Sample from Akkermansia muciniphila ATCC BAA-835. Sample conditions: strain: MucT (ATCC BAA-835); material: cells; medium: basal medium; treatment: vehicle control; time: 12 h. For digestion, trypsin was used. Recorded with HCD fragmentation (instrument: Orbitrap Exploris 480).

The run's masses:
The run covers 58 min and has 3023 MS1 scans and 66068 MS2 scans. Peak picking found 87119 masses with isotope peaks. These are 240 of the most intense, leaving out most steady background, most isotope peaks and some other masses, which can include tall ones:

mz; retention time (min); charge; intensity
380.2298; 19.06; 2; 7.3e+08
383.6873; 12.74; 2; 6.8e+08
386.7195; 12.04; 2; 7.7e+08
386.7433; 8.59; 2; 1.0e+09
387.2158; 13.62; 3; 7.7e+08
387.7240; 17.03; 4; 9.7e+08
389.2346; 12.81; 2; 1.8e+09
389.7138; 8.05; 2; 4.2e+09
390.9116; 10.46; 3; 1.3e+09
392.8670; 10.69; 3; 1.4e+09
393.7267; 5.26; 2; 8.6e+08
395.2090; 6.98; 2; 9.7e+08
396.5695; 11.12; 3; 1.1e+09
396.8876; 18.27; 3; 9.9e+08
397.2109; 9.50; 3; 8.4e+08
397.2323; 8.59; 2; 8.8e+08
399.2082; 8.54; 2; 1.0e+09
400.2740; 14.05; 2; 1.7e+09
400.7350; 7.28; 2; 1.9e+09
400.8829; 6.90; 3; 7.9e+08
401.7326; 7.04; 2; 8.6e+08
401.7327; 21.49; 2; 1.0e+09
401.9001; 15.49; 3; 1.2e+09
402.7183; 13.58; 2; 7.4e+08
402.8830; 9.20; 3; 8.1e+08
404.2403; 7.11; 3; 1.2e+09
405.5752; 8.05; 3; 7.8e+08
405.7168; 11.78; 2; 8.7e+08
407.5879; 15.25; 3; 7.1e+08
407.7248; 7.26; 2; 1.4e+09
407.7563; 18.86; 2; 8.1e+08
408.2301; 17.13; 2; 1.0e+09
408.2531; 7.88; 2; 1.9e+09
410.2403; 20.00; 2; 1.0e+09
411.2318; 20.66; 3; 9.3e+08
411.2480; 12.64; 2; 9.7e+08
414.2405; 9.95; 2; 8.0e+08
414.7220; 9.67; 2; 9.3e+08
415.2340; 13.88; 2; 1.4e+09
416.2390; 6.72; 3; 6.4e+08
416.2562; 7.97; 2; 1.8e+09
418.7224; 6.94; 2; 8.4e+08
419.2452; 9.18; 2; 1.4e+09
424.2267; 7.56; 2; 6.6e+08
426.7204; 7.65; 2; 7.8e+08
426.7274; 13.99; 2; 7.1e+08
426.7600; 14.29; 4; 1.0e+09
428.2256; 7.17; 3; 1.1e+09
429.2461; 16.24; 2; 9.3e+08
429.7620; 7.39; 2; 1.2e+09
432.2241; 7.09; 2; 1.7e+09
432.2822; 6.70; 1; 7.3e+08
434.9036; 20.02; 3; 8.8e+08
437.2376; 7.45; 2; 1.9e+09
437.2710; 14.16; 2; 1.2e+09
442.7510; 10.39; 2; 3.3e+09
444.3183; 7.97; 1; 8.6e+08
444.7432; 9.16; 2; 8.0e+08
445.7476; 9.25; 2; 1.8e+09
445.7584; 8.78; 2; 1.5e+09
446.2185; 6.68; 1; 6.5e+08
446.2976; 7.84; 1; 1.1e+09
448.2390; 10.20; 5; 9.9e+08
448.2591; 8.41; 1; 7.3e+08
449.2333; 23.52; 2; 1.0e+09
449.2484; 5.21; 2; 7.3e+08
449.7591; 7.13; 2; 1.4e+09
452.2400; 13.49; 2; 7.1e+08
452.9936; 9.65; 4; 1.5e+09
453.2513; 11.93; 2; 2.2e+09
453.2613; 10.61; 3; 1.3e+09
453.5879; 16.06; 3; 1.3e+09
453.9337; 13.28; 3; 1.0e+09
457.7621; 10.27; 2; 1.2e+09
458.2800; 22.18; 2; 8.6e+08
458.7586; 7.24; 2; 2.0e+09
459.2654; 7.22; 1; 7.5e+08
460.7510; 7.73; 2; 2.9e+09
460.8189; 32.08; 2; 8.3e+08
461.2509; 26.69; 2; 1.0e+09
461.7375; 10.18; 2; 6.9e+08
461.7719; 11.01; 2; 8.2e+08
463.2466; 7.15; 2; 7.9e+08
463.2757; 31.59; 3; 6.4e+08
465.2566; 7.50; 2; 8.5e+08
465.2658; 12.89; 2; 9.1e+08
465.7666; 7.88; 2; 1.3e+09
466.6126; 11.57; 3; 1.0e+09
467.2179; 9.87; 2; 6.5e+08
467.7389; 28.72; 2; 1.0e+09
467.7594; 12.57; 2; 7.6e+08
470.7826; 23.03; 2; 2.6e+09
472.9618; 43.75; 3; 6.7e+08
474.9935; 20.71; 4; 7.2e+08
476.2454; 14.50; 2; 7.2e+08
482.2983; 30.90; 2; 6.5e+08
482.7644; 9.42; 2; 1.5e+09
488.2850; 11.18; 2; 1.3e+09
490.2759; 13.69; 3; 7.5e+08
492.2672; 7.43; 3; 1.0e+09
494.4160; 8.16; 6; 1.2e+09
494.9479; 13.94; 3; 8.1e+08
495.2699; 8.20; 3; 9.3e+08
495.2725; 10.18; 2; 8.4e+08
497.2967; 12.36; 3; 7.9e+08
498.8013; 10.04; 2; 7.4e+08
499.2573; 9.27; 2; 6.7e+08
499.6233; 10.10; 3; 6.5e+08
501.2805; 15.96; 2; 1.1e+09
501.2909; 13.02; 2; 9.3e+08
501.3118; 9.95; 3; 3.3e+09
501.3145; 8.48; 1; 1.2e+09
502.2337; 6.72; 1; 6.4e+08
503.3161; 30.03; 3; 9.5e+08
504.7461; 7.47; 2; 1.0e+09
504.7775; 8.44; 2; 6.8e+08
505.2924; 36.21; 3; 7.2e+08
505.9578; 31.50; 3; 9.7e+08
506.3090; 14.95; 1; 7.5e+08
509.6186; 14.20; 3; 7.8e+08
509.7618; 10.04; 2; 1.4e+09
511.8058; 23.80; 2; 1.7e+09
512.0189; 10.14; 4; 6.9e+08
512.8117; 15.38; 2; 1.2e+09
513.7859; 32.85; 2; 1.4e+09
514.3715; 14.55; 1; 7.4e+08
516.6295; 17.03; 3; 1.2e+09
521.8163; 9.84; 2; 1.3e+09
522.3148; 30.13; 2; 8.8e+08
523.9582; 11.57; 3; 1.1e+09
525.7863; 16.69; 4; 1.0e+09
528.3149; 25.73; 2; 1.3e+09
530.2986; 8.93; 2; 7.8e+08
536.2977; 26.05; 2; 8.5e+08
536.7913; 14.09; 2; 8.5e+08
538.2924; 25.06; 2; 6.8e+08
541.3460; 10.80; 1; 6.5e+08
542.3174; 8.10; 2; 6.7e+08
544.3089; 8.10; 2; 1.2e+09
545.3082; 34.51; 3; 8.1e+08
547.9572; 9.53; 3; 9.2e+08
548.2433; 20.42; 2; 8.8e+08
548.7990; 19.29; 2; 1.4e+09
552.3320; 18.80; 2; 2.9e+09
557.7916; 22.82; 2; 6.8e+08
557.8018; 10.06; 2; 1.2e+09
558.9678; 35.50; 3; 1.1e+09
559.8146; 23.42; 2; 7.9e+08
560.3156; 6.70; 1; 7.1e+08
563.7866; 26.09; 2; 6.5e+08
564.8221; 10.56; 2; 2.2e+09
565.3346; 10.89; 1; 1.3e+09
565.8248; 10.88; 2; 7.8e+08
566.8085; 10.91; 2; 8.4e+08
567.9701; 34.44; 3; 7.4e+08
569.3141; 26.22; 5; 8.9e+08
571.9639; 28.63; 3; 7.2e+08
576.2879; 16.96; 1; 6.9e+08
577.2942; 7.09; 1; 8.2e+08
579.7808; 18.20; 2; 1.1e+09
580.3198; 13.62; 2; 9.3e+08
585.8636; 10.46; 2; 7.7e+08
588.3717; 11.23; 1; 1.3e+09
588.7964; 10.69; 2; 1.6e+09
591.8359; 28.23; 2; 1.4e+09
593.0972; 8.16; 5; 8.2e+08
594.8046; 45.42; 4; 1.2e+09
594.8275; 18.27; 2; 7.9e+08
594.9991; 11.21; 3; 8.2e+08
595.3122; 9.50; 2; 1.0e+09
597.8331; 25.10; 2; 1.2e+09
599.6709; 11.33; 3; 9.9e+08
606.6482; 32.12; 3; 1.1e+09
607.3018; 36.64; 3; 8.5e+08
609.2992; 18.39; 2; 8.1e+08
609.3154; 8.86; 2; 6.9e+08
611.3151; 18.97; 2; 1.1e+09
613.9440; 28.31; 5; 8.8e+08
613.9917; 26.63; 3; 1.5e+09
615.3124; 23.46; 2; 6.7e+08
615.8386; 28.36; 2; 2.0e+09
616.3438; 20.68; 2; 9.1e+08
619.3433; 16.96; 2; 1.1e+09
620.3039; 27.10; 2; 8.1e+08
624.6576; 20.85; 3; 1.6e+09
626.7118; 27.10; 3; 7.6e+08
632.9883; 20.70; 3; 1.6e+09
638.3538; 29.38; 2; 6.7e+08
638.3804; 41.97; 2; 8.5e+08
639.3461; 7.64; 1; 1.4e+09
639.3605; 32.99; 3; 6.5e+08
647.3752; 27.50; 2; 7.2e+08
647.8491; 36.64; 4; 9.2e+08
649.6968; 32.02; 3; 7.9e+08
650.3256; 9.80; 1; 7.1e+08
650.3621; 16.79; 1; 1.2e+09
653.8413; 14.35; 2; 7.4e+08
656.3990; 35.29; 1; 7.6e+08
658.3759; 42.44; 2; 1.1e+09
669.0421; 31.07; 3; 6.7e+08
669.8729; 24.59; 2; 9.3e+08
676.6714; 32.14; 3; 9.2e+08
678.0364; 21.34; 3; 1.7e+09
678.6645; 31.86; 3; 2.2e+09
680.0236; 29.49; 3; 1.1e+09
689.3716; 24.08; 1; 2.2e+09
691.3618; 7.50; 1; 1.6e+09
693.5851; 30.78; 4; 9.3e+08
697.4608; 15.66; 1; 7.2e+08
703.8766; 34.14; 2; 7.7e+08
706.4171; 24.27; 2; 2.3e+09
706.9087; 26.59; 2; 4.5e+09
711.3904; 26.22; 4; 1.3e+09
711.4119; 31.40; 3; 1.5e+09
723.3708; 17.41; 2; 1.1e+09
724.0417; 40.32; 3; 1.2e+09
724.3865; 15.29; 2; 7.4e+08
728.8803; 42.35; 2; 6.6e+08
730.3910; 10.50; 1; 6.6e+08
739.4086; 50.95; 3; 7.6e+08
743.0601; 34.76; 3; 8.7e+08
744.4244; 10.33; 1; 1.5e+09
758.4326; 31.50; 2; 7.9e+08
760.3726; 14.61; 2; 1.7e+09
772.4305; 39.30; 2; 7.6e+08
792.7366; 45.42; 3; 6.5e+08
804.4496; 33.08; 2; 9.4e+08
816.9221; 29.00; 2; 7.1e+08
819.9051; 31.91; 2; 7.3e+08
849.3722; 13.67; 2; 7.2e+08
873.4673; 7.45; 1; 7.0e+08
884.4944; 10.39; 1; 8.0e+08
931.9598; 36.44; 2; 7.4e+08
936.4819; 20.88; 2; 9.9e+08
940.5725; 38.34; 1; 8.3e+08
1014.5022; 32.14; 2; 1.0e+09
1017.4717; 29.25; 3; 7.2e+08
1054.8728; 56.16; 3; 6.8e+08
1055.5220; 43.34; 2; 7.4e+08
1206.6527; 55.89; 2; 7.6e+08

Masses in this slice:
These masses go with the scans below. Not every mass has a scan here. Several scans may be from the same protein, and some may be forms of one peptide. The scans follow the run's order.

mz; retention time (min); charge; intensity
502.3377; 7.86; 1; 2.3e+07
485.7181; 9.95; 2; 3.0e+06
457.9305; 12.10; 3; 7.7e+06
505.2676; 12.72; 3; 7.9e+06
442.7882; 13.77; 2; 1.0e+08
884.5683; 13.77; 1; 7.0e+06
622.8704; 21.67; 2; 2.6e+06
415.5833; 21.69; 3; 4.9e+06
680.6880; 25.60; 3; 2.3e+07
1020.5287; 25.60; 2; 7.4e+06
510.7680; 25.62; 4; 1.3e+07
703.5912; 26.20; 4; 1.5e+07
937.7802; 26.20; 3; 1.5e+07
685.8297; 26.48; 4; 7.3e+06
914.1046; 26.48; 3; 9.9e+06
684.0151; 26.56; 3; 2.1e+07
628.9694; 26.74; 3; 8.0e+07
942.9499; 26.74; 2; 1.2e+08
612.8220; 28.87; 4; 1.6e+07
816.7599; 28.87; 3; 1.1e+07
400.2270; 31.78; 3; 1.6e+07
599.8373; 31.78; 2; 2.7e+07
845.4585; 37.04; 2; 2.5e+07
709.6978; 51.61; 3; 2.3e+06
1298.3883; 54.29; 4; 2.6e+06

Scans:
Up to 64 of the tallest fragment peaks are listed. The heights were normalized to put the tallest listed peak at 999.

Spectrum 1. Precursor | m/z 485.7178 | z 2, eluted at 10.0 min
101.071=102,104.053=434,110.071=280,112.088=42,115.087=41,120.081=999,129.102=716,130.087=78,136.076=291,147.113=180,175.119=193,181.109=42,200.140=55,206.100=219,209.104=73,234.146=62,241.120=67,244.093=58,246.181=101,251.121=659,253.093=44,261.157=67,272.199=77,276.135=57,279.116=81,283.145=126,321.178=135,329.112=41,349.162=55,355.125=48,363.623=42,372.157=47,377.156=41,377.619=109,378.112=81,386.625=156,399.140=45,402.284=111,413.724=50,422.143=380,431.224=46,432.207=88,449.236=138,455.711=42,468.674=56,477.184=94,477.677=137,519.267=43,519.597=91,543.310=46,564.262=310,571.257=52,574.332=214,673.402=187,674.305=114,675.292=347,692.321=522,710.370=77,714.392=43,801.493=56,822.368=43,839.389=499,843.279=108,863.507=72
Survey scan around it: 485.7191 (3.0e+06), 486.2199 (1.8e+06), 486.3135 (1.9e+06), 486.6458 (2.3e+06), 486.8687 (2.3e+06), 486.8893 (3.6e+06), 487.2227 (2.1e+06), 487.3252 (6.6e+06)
Annotation: 147.113 = y1+ | 234.146 = y2+ | 321.178 = y3+ | 449.236 = y4+ | 564.262 = y5+ | 692.321 = y6+ | 839.389 = y7+ | 279.116 = b2+ | 129.102 = y1-H2O+ | 130.087 = y1-NH3+ | 431.224 = y4-H2O+ | 432.207 = y4-NH3+ | 674.305 = y6-H2O+ | 675.292 = y6-NH3+ | 822.368 = y7-NH3+ | 251.121 = a2+ | 244.093 = int QD | 276.135 = int FQ | 101.071 = immonium Q | 104.053 = immonium M | 120.081 = immonium F
Candidate sequences:
- MFQDQSSK (prob. 0.99)
Probable second peptide in the scan: FYAHDENSTAKVGDKVR, 4+, precursor 484.99. Ions: 175.119 = y1+ | 402.284 = y3+ | 574.332 = y5+ | 673.402 = y6+ | 801.493 = y7+

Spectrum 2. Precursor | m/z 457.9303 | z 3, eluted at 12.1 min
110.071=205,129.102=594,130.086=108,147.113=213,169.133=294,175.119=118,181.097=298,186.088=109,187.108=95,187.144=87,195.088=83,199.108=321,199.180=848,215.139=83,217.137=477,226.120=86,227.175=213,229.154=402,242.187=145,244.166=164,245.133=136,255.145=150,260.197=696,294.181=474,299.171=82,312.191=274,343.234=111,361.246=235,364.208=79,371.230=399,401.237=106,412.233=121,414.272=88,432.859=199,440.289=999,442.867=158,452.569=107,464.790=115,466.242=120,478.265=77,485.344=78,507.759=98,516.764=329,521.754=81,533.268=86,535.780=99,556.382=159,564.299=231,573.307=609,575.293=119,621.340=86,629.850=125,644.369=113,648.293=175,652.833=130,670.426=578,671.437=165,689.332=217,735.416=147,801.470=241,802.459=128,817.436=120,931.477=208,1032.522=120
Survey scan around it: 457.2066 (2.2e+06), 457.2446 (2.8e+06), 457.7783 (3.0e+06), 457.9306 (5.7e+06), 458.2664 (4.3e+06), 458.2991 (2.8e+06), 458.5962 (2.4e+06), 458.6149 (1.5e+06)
Annotation: 147.113 = y1+ | 412.233 = y4+ | 575.293 = y5+ | 689.332 = y6+ | 817.436 = y7+ | 931.477 = y8+ | 466.242 = y8++ | 1032.522 = y9+ | 516.764 = y9++ | 573.307 = y10++ | 629.850 = y11++ | 227.175 = b2+ | 129.102 = y1-H2O+ | 130.086 = y1-NH3+ | 507.759 = y9-H2O++ | 564.299 = y10-H2O++ | 621.340 = y11-NH3++ | 199.180 = a2+ | 110.071 = immonium H
Candidate sequences:
- LILTNKNYAGHK (prob. 0.99)

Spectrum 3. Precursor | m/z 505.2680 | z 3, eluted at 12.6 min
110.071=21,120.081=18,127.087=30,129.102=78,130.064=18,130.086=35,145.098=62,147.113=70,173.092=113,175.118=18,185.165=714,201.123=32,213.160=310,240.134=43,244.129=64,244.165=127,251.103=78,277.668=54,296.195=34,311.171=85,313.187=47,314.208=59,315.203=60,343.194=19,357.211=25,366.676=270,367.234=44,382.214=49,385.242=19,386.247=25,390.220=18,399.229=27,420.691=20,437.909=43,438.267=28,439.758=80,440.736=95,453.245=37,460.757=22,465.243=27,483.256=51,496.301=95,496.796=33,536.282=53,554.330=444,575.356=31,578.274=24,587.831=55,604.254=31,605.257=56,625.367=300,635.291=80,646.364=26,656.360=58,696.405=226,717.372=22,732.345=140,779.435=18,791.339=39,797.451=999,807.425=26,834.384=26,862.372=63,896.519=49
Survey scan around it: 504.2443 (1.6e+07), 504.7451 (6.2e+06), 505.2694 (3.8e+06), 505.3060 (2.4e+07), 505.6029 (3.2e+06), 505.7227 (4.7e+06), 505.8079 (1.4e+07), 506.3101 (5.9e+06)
Annotation: 175.118 = y1+ | 575.356 = y5+ | 587.831 = y10++ | 656.360 = y11++ | 437.909 = y11+++ | 420.691 = b7++ | 110.071 = immonium H
Candidate sequences:
- AMHSRQEVSIISR (prob. 0.90)
Probable second peptide in the scan: LVTAAPAAAPK, 2+, precursor 505.31. Ions: 147.113 = y1+ | 213.160 = b2+ | 244.165 = y2+ | 314.208 = b3+ | 315.203 = y3+ | 385.242 = b4+ | 554.330 = y6+ | 625.367 = y7+ | 696.405 = y8+ | 797.451 = y9+ | 896.519 = y10+

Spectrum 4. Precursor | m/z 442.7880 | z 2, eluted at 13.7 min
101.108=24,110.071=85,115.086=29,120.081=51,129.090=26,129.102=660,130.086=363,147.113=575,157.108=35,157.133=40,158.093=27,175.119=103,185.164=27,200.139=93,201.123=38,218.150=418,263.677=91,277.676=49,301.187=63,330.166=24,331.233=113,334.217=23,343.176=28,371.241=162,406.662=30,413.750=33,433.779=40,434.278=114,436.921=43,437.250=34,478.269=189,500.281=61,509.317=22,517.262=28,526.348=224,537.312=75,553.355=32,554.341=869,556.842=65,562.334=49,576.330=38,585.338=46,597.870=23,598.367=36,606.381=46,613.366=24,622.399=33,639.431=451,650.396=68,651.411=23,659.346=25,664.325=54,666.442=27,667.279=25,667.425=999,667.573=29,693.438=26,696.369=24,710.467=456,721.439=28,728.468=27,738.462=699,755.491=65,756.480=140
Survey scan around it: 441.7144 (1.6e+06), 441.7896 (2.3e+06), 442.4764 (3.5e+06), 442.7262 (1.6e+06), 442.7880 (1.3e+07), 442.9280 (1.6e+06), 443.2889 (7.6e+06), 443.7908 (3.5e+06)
Annotation: 147.113 = y1+ | 218.150 = y2+ | 331.233 = y3+ | 728.468 = y7+ | 554.341 = b5+ | 277.676 = b5++ | 667.425 = b6+ | 334.217 = b6++ | 738.462 = b7+ | 129.102 = y1-H2O+ | 130.086 = y1-NH3+ | 200.139 = y2-H2O+ | 201.123 = y2-NH3+ | 537.312 = b5-NH3+ | 650.396 = b6-NH3+ | 721.439 = b7-NH3+ | 526.348 = a5+ | 639.431 = a6+ | 710.467 = a7+ | 433.779 = parent-H2O++ | 434.278 = parent-NH3++ | 101.108 = immonium K
Candidate sequences:
- RLNGILAK (prob. 0.95)

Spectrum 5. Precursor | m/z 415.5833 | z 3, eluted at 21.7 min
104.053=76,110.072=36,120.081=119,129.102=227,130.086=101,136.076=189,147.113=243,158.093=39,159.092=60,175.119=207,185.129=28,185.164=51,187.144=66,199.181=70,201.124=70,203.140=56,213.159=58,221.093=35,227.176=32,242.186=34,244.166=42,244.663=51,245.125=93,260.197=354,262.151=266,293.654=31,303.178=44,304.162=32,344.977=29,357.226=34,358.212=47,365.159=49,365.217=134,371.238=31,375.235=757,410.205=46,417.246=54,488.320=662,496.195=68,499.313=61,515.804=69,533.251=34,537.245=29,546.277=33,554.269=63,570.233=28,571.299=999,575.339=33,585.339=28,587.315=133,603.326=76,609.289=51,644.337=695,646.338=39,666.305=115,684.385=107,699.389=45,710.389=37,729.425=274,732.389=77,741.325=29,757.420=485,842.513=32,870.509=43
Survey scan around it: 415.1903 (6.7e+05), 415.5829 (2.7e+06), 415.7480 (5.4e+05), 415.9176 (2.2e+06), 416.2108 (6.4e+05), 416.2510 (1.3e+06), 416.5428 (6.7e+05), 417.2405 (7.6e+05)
Annotation: 175.119 = y1+ | 262.151 = y2+ | 375.235 = y3+ | 488.320 = y4+ | 244.663 = y4++ | 515.804 = y9++ | 371.238 = b3+ | 587.315 = b5+ | 644.337 = b6+ | 757.420 = b7+ | 870.509 = b8+ | 158.093 = y1-NH3+ | 245.125 = y2-NH3+ | 357.226 = y3-H2O+ | 358.212 = y3-NH3+ | 187.144 = a2+ | 729.425 = a7+ | 842.513 = a8+ | 199.181 = int II-CO | 201.124 = int IS | 227.176 = int II
Candidate sequences:
- TLRTDGIIISR (prob. 0.99)

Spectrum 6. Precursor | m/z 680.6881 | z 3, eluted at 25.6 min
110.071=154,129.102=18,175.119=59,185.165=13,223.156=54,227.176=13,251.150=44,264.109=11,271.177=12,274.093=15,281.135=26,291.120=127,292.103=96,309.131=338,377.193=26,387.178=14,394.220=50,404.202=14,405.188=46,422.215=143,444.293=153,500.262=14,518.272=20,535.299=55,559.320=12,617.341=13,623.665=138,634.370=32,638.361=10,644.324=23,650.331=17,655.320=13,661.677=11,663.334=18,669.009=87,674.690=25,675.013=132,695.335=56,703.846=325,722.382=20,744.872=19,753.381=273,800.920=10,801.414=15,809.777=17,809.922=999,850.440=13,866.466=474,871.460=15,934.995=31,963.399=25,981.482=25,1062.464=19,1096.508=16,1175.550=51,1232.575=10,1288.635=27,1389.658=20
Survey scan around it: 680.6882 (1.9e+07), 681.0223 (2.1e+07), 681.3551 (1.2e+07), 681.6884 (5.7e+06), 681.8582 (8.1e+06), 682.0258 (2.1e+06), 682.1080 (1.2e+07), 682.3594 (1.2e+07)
Annotation: 175.119 = y1+ | 444.293 = y4+ | 559.320 = y5+ | 722.382 = y6+ | 850.440 = y7+ | 981.482 = y8+ | 1096.508 = y9+ | 655.320 = y11++ | 703.846 = y12++ | 753.381 = y13++ | 809.922 = y14++ | 866.466 = y15++ | 934.995 = y16++ | 623.665 = y16+++ | 661.677 = y17+++ | 309.131 = b3+ | 422.215 = b4+ | 535.299 = b5+ | 634.370 = b6+ | 271.177 = y2-NH3+ | 1389.658 = y12-NH3+ | 695.335 = y12-NH3++ | 744.872 = y13-NH3++ | 800.920 = y14-H2O++ | 801.414 = y14-NH3++ | 291.120 = b3-H2O+ | 292.103 = b3-NH3+ | 404.202 = b4-H2O+ | 405.188 = b4-NH3+ | 518.272 = b5-NH3+ | 617.341 = b6-NH3+ | 281.135 = a3+ | 394.220 = a4+ | 674.690 = parent-H2O+++ | 675.013 = parent-NH3+++ | 223.156 = int HI-CO | 227.176 = int II | 251.150 = int HI | 110.071 = immonium H
Candidate sequences:
- GNHIIVPGRDMQYDGVLR (prob. 0.99)

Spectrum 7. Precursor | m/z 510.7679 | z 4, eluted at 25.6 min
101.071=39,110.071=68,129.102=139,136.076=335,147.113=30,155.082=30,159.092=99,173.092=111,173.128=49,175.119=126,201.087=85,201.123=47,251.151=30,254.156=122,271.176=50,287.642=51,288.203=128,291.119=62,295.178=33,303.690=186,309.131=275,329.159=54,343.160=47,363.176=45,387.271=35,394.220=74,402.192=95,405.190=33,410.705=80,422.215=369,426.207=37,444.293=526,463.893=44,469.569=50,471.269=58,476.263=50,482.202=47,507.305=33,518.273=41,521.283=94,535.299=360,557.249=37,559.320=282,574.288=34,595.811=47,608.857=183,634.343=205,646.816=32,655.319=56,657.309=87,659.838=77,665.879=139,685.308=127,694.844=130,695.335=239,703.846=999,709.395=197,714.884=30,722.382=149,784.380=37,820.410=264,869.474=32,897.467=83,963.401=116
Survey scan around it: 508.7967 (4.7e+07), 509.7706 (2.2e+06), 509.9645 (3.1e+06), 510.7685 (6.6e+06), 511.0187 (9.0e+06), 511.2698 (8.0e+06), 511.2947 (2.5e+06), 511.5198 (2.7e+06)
Same neutral mass as scan 6, in a different charge state and at about the same time. The peaks in common include that scan's b4+, b5+, y1+, y4+, y5+, y6+, y11++ and y12++.
Annotation: 175.119 = y1+ | 288.203 = y2+ | 387.271 = y3+ | 444.293 = y4+ | 559.320 = y5+ | 722.382 = y6+ | 655.319 = y11++ | 703.846 = y12++ | 469.569 = y12+++ | 309.131 = b3+ | 422.215 = b4+ | 535.299 = b5+ | 595.811 = b11++ | 659.838 = b12++ | 271.176 = y2-NH3+ | 694.844 = y12-H2O++ | 695.335 = y12-NH3++ | 291.119 = b3-H2O+ | 405.190 = b4-NH3+ | 518.273 = b5-NH3+ | 521.283 = b10-H2O++ | 394.220 = a4+ | 507.305 = a5+ | 155.082 = int PG | 251.151 = int HI | 329.159 = int GRD | 426.207 = int PGRD | 557.249 = int PGRDM | 685.308 = int PGRDMQ | 101.071 = immonium Q | 110.071 = immonium H | 136.076 = immonium Y
Candidate sequences:
- GNHIIVPGRDMQYDGVLR (prob. 0.99)

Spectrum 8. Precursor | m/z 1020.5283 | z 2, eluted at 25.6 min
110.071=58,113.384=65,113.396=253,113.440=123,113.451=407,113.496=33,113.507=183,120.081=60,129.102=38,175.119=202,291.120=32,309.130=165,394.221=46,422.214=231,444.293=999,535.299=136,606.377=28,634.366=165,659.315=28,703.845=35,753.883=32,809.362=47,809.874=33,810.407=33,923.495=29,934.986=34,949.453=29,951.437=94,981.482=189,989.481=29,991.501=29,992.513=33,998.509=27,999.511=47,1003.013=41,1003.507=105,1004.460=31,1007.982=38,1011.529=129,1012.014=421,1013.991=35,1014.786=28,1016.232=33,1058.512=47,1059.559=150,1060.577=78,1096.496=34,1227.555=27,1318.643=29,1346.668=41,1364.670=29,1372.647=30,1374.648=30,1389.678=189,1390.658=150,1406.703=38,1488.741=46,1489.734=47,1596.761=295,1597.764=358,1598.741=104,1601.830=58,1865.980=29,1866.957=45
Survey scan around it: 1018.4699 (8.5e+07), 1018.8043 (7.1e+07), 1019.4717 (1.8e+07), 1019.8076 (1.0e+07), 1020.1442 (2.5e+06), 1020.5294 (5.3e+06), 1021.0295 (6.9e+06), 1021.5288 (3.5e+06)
The same neutral mass as scan 6, at another charge and at about the same time. The peaks in common include scan 6's b5+, b6+, y1+, y4+, y8+, y9+, y12++ and y16++.
Annotation: 175.119 = y1+ | 444.293 = y4+ | 981.482 = y8+ | 1096.496 = y9+ | 703.845 = y12++ | 934.986 = y16++ | 309.130 = b3+ | 422.214 = b4+ | 535.299 = b5+ | 634.366 = b6+ | 1059.559 = b10+ | 1596.761 = b14+ | 1488.741 = y13-NH3+ | 291.120 = b3-H2O+ | 394.221 = a4+ | 1011.529 = parent-H2O++ | 1012.014 = parent-NH3++ | 110.071 = immonium H | 1489.734 = y13-NH3+ isotope | 1597.764 = b14+ isotope
Candidate sequences:
- GNHIIVPGRDMQYDGVLR (prob. 0.99)

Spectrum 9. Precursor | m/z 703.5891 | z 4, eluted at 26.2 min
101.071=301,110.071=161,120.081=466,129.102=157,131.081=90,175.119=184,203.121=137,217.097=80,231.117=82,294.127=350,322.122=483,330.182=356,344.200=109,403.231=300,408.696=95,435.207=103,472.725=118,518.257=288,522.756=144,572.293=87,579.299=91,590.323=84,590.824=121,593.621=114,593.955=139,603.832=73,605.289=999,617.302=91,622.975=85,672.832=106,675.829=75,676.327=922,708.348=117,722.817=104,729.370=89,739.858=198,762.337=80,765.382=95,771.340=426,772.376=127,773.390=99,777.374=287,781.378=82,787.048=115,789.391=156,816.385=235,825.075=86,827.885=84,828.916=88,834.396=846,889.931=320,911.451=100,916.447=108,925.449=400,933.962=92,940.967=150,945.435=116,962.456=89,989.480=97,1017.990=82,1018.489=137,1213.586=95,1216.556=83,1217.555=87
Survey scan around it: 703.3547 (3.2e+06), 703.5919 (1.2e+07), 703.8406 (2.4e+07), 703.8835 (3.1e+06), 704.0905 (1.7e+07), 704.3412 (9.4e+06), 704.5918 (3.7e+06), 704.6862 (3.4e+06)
Annotation: 175.119 = y1+ | 403.231 = y3+ | 518.257 = y4+ | 605.289 = y5+ | 676.327 = y6+ | 777.374 = y7+ | 834.396 = y8+ | 962.456 = y9+ | 322.122 = b2+ | 435.207 = b3+ | 1213.586 = b10+ | 675.829 = b11++ | 739.858 = b12++ | 789.391 = b13++ | 889.931 = b16++ | 593.621 = b16+++ | 925.449 = b17++ | 617.302 = b17+++ | 989.480 = b18++ | 1017.990 = b19++ | 816.385 = y8-H2O+ | 408.696 = y8-H2O++ | 945.435 = y9-NH3+ | 472.725 = y9-H2O++ | 1216.556 = y13-H2O+ | 916.447 = b17-H2O++ | 294.127 = a2+ | 203.121 = int VM-CO | 231.117 = int VM | 344.200 = int VMI | 101.071 = immonium Q | 110.071 = immonium H | 120.081 = immonium F | 593.955 = b16+++ isotope | 1018.489 = b19++ isotope | 1217.555 = y13-H2O+ isotope
Candidate sequences:
- FC[Propionamide]LPNSHVMIHQVSGGAQGTASDVER (prob. 0.75)

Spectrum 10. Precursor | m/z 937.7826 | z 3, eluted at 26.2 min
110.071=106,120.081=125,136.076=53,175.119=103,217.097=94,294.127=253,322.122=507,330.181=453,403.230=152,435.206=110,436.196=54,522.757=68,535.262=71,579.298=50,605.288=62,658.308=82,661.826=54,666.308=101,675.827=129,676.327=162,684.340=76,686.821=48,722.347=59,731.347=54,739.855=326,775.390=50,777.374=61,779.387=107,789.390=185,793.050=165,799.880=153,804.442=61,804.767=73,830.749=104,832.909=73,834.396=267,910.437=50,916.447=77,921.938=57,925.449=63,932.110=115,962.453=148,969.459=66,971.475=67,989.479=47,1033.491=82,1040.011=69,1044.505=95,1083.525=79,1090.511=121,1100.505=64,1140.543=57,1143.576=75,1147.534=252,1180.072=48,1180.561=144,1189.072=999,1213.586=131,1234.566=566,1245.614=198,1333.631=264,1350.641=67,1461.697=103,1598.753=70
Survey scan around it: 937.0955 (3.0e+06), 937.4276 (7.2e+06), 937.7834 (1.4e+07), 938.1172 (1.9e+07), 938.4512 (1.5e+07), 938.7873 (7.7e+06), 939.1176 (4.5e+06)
Annotation: 175.119 = y1+ | 403.230 = y3+ | 605.288 = y5+ | 676.327 = y6+ | 777.374 = y7+ | 834.396 = y8+ | 962.453 = y9+ | 1033.491 = y10+ | 1090.511 = y11+ | 1147.534 = y12+ | 1234.566 = y13+ | 1333.631 = y14+ | 1461.697 = y15+ | 731.347 = y15++ | 1598.753 = y16+ | 799.880 = y16++ | 921.938 = y18++ | 971.475 = y19++ | 1040.011 = y20++ | 1083.525 = y21++ | 1140.543 = y22++ | 1189.072 = y23++ | 793.050 = y23+++ | 1245.614 = y24++ | 830.749 = y24+++ | 322.122 = b2+ | 435.206 = b3+ | 969.459 = b8+ | 1100.505 = b9+ | 1213.586 = b10+ | 1350.641 = b11+ | 675.827 = b11++ | 739.855 = b12++ | 789.390 = b13++ | 832.909 = b14++ | 925.449 = b17++ | 989.479 = b18++ | 722.347 = y15-H2O++ | 1180.072 = y23-H2O++ | 1180.561 = y23-NH3++ | 916.447 = b17-H2O++ | 294.127 = a2+ | 932.110 = parent-NH3+++ | 436.196 = int PNSH | 535.262 = int PNSHV | 110.071 = immonium H | 120.081 = immonium F
Candidate sequences:
- FC[Propionamide]LPNSHVMIHQVSGGAQGTASDVER (prob. 0.75)

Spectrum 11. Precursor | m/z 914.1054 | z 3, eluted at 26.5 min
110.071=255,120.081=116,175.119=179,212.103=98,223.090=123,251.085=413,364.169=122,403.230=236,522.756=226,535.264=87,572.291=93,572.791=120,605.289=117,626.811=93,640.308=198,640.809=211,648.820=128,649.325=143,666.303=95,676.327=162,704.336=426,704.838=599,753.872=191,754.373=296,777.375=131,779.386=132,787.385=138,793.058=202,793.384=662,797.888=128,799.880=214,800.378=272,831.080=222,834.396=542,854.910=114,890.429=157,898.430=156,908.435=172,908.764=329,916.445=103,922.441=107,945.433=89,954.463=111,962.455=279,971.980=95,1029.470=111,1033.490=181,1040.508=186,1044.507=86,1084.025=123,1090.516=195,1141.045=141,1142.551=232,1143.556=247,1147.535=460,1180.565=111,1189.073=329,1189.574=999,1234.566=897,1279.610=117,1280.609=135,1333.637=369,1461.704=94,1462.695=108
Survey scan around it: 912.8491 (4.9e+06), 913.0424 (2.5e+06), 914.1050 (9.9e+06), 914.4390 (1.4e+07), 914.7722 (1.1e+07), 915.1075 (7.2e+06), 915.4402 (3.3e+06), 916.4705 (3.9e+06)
Annotation: 175.119 = y1+ | 403.230 = y3+ | 605.289 = y5+ | 676.327 = y6+ | 777.375 = y7+ | 834.396 = y8+ | 962.455 = y9+ | 1033.490 = y10+ | 1090.516 = y11+ | 1147.535 = y12+ | 1234.566 = y13+ | 1333.637 = y14+ | 1461.704 = y15+ | 799.880 = y16++ | 1189.073 = y23++ | 251.085 = b2+ | 364.169 = b3+ | 898.430 = b8+ | 1029.470 = b9+ | 1142.551 = b10+ | 1279.610 = b11+ | 640.308 = b11++ | 704.336 = b12++ | 753.872 = b13++ | 945.433 = y9-NH3+ | 1180.565 = y23-NH3++ | 223.090 = a2+ | 908.435 = parent-NH3+++ | 212.103 = int PN | 535.264 = int PNSHV | 666.303 = int PNSHVM | 110.071 = immonium H | 120.081 = immonium F | 640.809 = b11++ isotope | 704.838 = b12++ isotope | 754.373 = b13++ isotope | 800.378 = y16++ isotope | 908.764 = parent-NH3+++ isotope | 1143.556 = b10+ isotope | 1280.609 = b11+ isotope | 1462.695 = y15+ isotope
Candidate sequences:
- FCLPNSHVMIHQVSGGAQGTASDVER (prob. 0.99)

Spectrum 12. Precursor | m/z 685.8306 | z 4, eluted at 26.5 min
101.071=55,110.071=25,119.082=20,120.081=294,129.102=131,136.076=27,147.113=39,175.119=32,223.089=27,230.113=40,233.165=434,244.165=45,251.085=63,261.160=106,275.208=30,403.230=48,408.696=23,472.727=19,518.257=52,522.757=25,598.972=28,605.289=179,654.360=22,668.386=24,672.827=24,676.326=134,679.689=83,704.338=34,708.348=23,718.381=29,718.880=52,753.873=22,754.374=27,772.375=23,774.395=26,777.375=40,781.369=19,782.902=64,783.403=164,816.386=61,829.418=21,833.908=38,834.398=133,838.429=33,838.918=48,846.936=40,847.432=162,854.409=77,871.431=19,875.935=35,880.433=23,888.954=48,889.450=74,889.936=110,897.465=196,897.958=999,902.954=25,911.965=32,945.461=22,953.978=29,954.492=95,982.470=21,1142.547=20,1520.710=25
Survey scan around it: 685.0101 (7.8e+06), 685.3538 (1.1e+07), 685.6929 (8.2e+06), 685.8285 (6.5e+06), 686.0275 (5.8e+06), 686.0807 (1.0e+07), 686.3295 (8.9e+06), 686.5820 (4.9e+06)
The same neutral mass as scan 11, at another charge and at about the same time. Shared peaks include scan 11's b12++, b13++, y1+, y3+, y5+, y6+, y7+ and y8+.
Annotation: 175.119 = y1+ | 403.230 = y3+ | 518.257 = y4+ | 605.289 = y5+ | 676.326 = y6+ | 777.375 = y7+ | 834.398 = y8+ | 251.085 = b2+ | 1142.547 = b10+ | 704.338 = b12++ | 753.873 = b13++ | 854.409 = b16++ | 889.936 = b17++ | 982.470 = b19++ | 816.386 = y8-H2O+ | 408.696 = y8-H2O++ | 472.727 = y9-H2O++ | 223.089 = a2+ | 230.113 = int GTA | 101.071 = immonium Q | 110.071 = immonium H | 120.081 = immonium F | 754.374 = b13++ isotope
Candidate sequences:
- FCLPNSHVMIHQVSGGAQGTASDVER (prob. 0.99)

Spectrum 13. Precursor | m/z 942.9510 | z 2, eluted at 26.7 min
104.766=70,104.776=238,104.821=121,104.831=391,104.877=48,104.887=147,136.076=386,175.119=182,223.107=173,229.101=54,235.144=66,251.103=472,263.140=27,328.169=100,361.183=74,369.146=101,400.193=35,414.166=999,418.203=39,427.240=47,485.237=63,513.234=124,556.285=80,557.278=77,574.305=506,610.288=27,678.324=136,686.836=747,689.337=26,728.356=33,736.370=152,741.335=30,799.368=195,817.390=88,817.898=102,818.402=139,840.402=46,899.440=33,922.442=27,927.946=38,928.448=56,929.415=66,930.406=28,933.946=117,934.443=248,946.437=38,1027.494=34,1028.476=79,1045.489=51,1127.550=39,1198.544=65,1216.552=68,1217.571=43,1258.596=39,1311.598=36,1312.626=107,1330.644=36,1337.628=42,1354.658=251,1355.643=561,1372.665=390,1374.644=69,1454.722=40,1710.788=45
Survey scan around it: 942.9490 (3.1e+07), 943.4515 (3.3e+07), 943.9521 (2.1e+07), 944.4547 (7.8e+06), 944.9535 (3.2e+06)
Annotation: 175.119 = y1+ | 361.183 = y3+ | 574.305 = y5+ | 689.337 = y6+ | 817.390 = y7+ | 946.437 = y8+ | 1045.489 = y9+ | 1372.665 = y12+ | 686.836 = y12++ | 736.370 = y13++ | 817.898 = y14++ | 899.440 = y15++ | 251.103 = b2+ | 414.166 = b3+ | 513.234 = b4+ | 610.288 = b5+ | 741.335 = b6+ | 840.402 = b7+ | 1311.598 = b11+ | 1710.788 = b15+ | 557.278 = y5-NH3+ | 929.415 = y8-NH3+ | 1027.494 = y9-H2O+ | 1028.476 = y9-NH3+ | 1127.550 = y10-NH3+ | 1258.596 = y11-NH3+ | 1354.658 = y12-H2O+ | 1355.643 = y12-NH3+ | 678.324 = y12-NH3++ | 1454.722 = y13-NH3+ | 223.107 = a2+ | 485.237 = a4+ | 933.946 = parent-H2O++ | 934.443 = parent-NH3++ | 229.101 = int PM | 235.144 = int YV-CO | 263.140 = int YV | 328.169 = int VPM | 400.193 = int GRGE | 427.240 = int VPMV | 136.076 = immonium Y | 818.402 = y14++ isotope
Candidate sequences:
- SYYVPMVVEQDGRGER (prob. 0.99)

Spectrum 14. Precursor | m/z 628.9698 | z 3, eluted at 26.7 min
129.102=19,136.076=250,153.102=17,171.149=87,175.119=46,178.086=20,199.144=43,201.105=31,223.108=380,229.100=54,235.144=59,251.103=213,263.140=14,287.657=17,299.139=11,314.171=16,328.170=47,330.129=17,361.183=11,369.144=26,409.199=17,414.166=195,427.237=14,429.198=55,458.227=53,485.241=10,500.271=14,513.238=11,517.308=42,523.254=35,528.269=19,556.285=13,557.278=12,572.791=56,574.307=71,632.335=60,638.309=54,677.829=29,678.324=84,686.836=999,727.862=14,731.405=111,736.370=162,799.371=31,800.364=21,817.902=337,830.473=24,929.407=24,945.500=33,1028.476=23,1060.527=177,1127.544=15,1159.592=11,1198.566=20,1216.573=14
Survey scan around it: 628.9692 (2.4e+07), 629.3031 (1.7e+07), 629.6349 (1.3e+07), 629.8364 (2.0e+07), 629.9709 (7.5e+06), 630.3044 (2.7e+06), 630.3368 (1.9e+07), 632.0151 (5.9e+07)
The same neutral mass as scan 13, in a different charge state and at about the same time. The peaks in common include that scan's b3+, b4+, y1+, y3+, y5+, y12++, y13++ and y14++.
Annotation: 175.119 = y1+ | 361.183 = y3+ | 574.307 = y5+ | 287.657 = y5++ | 409.199 = y7++ | 523.254 = y9++ | 572.791 = y10++ | 638.309 = y11++ | 686.836 = y12++ | 736.370 = y13++ | 817.902 = y14++ | 251.103 = b2+ | 414.166 = b3+ | 513.238 = b4+ | 557.278 = y5-NH3+ | 800.364 = y7-NH3+ | 929.407 = y8-NH3+ | 1028.476 = y9-NH3+ | 1127.544 = y10-NH3+ | 677.829 = y12-H2O++ | 678.324 = y12-NH3++ | 727.862 = y13-NH3++ | 223.108 = a2+ | 485.241 = a4+ | 171.149 = int VV-CO | 199.144 = int VV | 201.105 = int PM-CO | 229.100 = int PM | 235.144 = int YV-CO | 263.140 = int YV | 328.170 = int VPM | 427.237 = int VPMV | 136.076 = immonium Y
Candidate sequences:
- SYYVPMVVEQDGRGER (prob. 0.99)

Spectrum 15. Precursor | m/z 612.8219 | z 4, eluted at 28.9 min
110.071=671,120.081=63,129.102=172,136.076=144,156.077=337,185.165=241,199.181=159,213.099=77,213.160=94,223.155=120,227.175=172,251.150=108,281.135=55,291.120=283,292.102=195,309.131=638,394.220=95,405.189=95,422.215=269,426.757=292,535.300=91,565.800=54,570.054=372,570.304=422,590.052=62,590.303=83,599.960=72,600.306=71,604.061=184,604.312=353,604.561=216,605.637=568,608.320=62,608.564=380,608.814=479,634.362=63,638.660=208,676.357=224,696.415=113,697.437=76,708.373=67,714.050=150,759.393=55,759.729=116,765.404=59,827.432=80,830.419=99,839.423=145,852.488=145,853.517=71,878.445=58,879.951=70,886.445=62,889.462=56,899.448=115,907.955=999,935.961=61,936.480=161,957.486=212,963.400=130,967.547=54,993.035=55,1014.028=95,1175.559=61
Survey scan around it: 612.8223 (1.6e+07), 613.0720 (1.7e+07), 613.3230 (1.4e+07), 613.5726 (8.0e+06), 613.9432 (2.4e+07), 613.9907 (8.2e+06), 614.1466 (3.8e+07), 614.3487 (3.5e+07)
Relative to scan 7, the neutral mass is about 408.22 Da heavier. Recurring here: scan 7's b3+, b4+ and b5+. Shifted by that mass, divided by the ion's charge: scan 7's y2+ to 696.415 (y6+ here), y12++ to 907.955 (y16++ here), y12+++ to 605.637 (y16+++ here).
Annotation: 156.077 = y1+ | 213.099 = y2+ | 696.415 = y6+ | 426.757 = y8++ | 565.800 = y10++ | 907.955 = y16++ | 605.637 = y16+++ | 957.486 = y17++ | 638.660 = y17+++ | 1014.028 = y18++ | 676.357 = y18+++ | 714.050 = y19+++ | 759.729 = y20+++ | 570.054 = y20++++ | 309.131 = b3+ | 422.215 = b4+ | 535.300 = b5+ | 634.362 = b6+ | 291.120 = b3-H2O+ | 292.102 = b3-NH3+ | 405.189 = b4-NH3+ | 281.135 = a3+ | 394.220 = a4+ | 608.320 = parent-H2O++++ | 608.564 = parent-NH3++++ | 185.165 = int IV-CO | 199.181 = int II-CO | 213.160 = int IV | 223.155 = int HI-CO | 227.175 = int II | 251.150 = int HI | 110.071 = immonium H | 136.076 = immonium Y | 570.304 = y20++++ isotope | 608.814 = parent-NH3++++ isotope
Candidate sequences:
- GNHIIVPGRDMQYDGVLRLTGH (prob. 0.99)

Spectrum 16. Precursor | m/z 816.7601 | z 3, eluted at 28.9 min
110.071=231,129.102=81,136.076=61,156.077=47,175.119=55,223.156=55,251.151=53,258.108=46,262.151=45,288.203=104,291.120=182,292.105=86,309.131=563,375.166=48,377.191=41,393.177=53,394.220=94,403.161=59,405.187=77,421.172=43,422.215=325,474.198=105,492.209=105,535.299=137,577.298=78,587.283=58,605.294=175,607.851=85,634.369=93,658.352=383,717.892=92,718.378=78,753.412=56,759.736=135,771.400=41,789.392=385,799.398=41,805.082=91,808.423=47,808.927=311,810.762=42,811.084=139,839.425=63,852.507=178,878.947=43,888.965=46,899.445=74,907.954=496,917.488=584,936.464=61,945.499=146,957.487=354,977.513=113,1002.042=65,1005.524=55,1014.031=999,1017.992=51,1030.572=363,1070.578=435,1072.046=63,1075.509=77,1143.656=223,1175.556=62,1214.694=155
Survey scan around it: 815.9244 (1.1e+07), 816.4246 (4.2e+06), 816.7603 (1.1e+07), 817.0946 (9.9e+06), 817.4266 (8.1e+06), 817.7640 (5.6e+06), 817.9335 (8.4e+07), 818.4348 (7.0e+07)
The same neutral mass as scan 15, in a different charge state and at about the same time. Recurring here: that scan's b4+, b5+, b6+, y1+, y16++, y17++, y18++ and y20+++.
Annotation: 156.077 = y1+ | 852.507 = y8+ | 907.954 = y16++ | 957.487 = y17++ | 1014.031 = y18++ | 1070.578 = y19++ | 759.736 = y20+++ | 309.131 = b3+ | 422.215 = b4+ | 535.299 = b5+ | 634.369 = b6+ | 899.445 = y16-NH3++ | 1005.524 = y18-NH3++ | 291.120 = b3-H2O+ | 292.105 = b3-NH3+ | 405.187 = b4-NH3+ | 394.220 = a4+ | 810.762 = parent-H2O+++ | 811.084 = parent-NH3+++ | 223.156 = int HI-CO | 251.151 = int HI | 110.071 = immonium H | 136.076 = immonium Y
Candidate sequences:
- GNHIIVPGRDMQYDGVLRLTGH (prob. 0.90)

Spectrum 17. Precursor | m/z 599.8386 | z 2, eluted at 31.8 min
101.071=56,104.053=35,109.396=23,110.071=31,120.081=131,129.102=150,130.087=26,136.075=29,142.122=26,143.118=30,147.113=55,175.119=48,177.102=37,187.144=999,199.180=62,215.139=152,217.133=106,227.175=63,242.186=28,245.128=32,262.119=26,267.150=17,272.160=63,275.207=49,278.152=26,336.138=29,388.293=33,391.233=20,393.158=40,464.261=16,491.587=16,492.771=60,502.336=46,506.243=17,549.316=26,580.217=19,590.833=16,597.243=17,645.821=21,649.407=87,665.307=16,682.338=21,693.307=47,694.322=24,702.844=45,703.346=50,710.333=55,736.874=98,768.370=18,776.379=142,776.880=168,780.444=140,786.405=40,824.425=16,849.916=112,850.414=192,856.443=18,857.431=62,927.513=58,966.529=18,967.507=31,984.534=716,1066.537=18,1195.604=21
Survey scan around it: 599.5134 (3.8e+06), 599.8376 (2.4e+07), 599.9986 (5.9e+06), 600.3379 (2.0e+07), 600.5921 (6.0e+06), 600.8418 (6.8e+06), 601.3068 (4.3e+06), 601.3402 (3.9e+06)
Annotation: 147.113 = y1+ | 275.207 = y2+ | 388.293 = y3+ | 502.336 = y4+ | 649.407 = y5+ | 780.444 = y6+ | 927.513 = y7+ | 464.261 = y7++ | 984.534 = y8+ | 492.771 = y8++ | 549.316 = y9++ | 215.139 = b2+ | 272.160 = b3+ | 129.102 = y1-H2O+ | 130.087 = y1-NH3+ | 967.507 = y8-NH3+ | 187.144 = a2+ | 590.833 = parent-H2O++ | 242.186 = int LK | 262.119 = int FN | 336.138 = int GFM | 393.158 = int MFN | 506.243 = int MFNL | 104.053 = immonium M | 120.081 = immonium F
Candidate sequences:
- TIGFMFNLKK (prob. 0.99)

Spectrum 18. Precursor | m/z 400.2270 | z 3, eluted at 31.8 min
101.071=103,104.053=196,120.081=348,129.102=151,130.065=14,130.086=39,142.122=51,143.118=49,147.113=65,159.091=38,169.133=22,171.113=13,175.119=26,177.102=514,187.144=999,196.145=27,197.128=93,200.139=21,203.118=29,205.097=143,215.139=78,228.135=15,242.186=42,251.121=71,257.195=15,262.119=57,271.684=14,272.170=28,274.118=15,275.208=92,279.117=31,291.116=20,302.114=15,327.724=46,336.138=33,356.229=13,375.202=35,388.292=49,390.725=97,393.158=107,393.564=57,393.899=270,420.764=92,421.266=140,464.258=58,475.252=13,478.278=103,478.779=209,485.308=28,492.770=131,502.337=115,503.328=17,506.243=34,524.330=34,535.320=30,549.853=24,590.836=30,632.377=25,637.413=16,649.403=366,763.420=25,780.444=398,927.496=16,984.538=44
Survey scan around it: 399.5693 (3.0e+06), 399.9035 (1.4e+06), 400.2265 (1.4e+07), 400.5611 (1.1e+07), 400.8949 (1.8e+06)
The same neutral mass as scan 17, at another charge and at about the same time. The peaks in common include that scan's y2+, y3+, y4+, y5+, y6+, y7++, y8+ and y8++.
Annotation: 147.113 = y1+ | 275.208 = y2+ | 388.292 = y3+ | 502.337 = y4+ | 649.403 = y5+ | 780.444 = y6+ | 390.725 = y6++ | 464.258 = y7++ | 984.538 = y8+ | 492.770 = y8++ | 215.139 = b2+ | 129.102 = y1-H2O+ | 130.086 = y1-NH3+ | 257.195 = y2-H2O+ | 485.308 = y4-NH3+ | 632.377 = y5-NH3+ | 763.420 = y6-NH3+ | 197.128 = b2-H2O+ | 187.144 = a2+ | 143.118 = int IG-CO | 171.113 = int IG | 177.102 = int GF-CO | 200.139 = int NL-CO | 205.097 = int GF | 228.135 = int NL | 242.186 = int LK | 251.121 = int FM-CO | 262.119 = int FN | 279.117 = int FM | 336.138 = int GFM | 356.229 = int NLK | 375.202 = int FNL | 393.158 = int MFN | 506.243 = int MFNL | 104.053 = immonium M | 120.081 = immonium F
Candidate sequences:
- TIGFMFNLKK (prob. 0.99)

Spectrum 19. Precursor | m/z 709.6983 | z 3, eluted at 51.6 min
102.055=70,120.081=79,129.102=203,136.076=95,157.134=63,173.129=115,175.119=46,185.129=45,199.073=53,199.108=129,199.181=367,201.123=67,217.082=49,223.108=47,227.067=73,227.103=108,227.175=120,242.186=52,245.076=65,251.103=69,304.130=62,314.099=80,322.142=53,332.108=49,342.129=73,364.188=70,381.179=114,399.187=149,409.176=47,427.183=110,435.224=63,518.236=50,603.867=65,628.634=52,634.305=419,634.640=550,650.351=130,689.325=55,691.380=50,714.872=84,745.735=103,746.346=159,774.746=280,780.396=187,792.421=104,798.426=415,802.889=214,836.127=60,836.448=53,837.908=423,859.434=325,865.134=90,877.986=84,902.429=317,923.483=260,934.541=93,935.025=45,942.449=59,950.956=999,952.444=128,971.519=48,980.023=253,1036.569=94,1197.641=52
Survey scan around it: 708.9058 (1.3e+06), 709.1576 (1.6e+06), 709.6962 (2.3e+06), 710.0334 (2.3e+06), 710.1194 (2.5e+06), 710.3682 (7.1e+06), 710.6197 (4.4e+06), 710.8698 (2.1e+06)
Annotation: 175.119 = y1+ | 650.351 = y10++ | 714.872 = y11++ | 780.396 = y12++ | 837.908 = y13++ | 902.429 = y14++ | 950.956 = y15++ | 634.305 = y15+++ | 227.175 = b2+ | 942.449 = y15-NH3++ | 199.181 = a2+ | 342.129 = int PED | 102.055 = immonium E | 120.081 = immonium F | 634.640 = y15+++ isotope
Candidate sequences:
- IIPEDMESFQRFLAQFR (prob. 0.90)

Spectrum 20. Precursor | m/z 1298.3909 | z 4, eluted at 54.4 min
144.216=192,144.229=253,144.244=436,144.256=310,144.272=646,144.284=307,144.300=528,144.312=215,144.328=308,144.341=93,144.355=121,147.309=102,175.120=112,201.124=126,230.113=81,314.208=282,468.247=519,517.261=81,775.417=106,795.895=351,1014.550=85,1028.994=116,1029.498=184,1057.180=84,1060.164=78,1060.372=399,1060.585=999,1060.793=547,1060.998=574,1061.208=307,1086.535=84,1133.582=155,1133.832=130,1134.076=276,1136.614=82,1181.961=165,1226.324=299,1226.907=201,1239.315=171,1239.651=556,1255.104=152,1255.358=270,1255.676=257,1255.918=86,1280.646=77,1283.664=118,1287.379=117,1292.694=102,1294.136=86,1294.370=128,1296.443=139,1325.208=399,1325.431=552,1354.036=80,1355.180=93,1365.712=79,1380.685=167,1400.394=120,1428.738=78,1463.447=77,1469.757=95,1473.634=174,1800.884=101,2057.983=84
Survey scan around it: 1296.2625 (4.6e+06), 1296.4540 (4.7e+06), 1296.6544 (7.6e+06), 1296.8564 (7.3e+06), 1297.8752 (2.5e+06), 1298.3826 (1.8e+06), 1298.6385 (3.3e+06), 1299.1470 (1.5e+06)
Annotation: no ion series assigned
Candidate sequences: unidentified

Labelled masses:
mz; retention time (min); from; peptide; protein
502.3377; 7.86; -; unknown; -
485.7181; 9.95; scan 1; MFQDQSSK; clpP
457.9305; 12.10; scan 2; LILTNKNYAGHK; YidE/YbjL duplication (B2UQF4)
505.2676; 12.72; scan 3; AMHSRQEVSIISR; YidE/YbjL duplication (B2UQF4)
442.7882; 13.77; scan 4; RLNGILAK; clpP
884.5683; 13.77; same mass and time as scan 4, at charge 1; RLNGILAK; clpP
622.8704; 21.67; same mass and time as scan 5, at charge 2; TLRTDGIIISR; YidE/YbjL duplication (B2UQF4)
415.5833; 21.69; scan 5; TLRTDGIIISR; YidE/YbjL duplication (B2UQF4)
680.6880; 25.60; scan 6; GNHIIVPGRDMQYDGVLR; Uncharacterized protein (B2ULT8)
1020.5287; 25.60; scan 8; GNHIIVPGRDMQYDGVLR; Uncharacterized protein (B2ULT8)
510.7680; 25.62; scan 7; GNHIIVPGRDMQYDGVLR; Uncharacterized protein (B2ULT8)
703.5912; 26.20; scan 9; FC[Propionamide]LPNSHVMIHQVSGGAQGTASDVER (uncertain); clpP, if the peptide is right
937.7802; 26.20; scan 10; FC[Propionamide]LPNSHVMIHQVSGGAQGTASDVER (uncertain); clpP, if the peptide is right
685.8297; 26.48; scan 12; FCLPNSHVMIHQVSGGAQGTASDVER; clpP
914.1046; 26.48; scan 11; FCLPNSHVMIHQVSGGAQGTASDVER; clpP
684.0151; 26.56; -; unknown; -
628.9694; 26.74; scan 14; SYYVPMVVEQDGRGER; clpP
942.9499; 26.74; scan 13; SYYVPMVVEQDGRGER; clpP
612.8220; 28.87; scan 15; GNHIIVPGRDMQYDGVLRLTGH; Uncharacterized protein (B2ULT8)
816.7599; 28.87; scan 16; GNHIIVPGRDMQYDGVLRLTGH; Uncharacterized protein (B2ULT8)
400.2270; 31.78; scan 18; TIGFMFNLKK; clpP
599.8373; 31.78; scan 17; TIGFMFNLKK; clpP
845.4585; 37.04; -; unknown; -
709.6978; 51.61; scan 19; IIPEDMESFQRFLAQFR; Uncharacterized protein (B2ULT8)
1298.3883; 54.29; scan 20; unknown; -

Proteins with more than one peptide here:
- Scans 1, 4, 11, 12, 13, 14, 17 and 18: 5 peptides of ATP-dependent Clp protease proteolytic subunit (clpP, B2UQZ2). These scans cover residues 1-8, 14-29 and 126-169 of its 218 residues. Scans 9 and 10 may belong here too.
- Scans 2, 3 and 5: 3 peptides of YidE/YbjL duplication (Amuc_0856, B2UQF4). These scans cover residues 181-193, 279-290 and 296-306 of its 537 residues.
- Scans 6, 7, 8, 15, 16 and 19: 3 peptides of Uncharacterized protein (Amuc_0138, B2ULT8). These scans cover residues 69-85 and 97-118 of its 118 residues.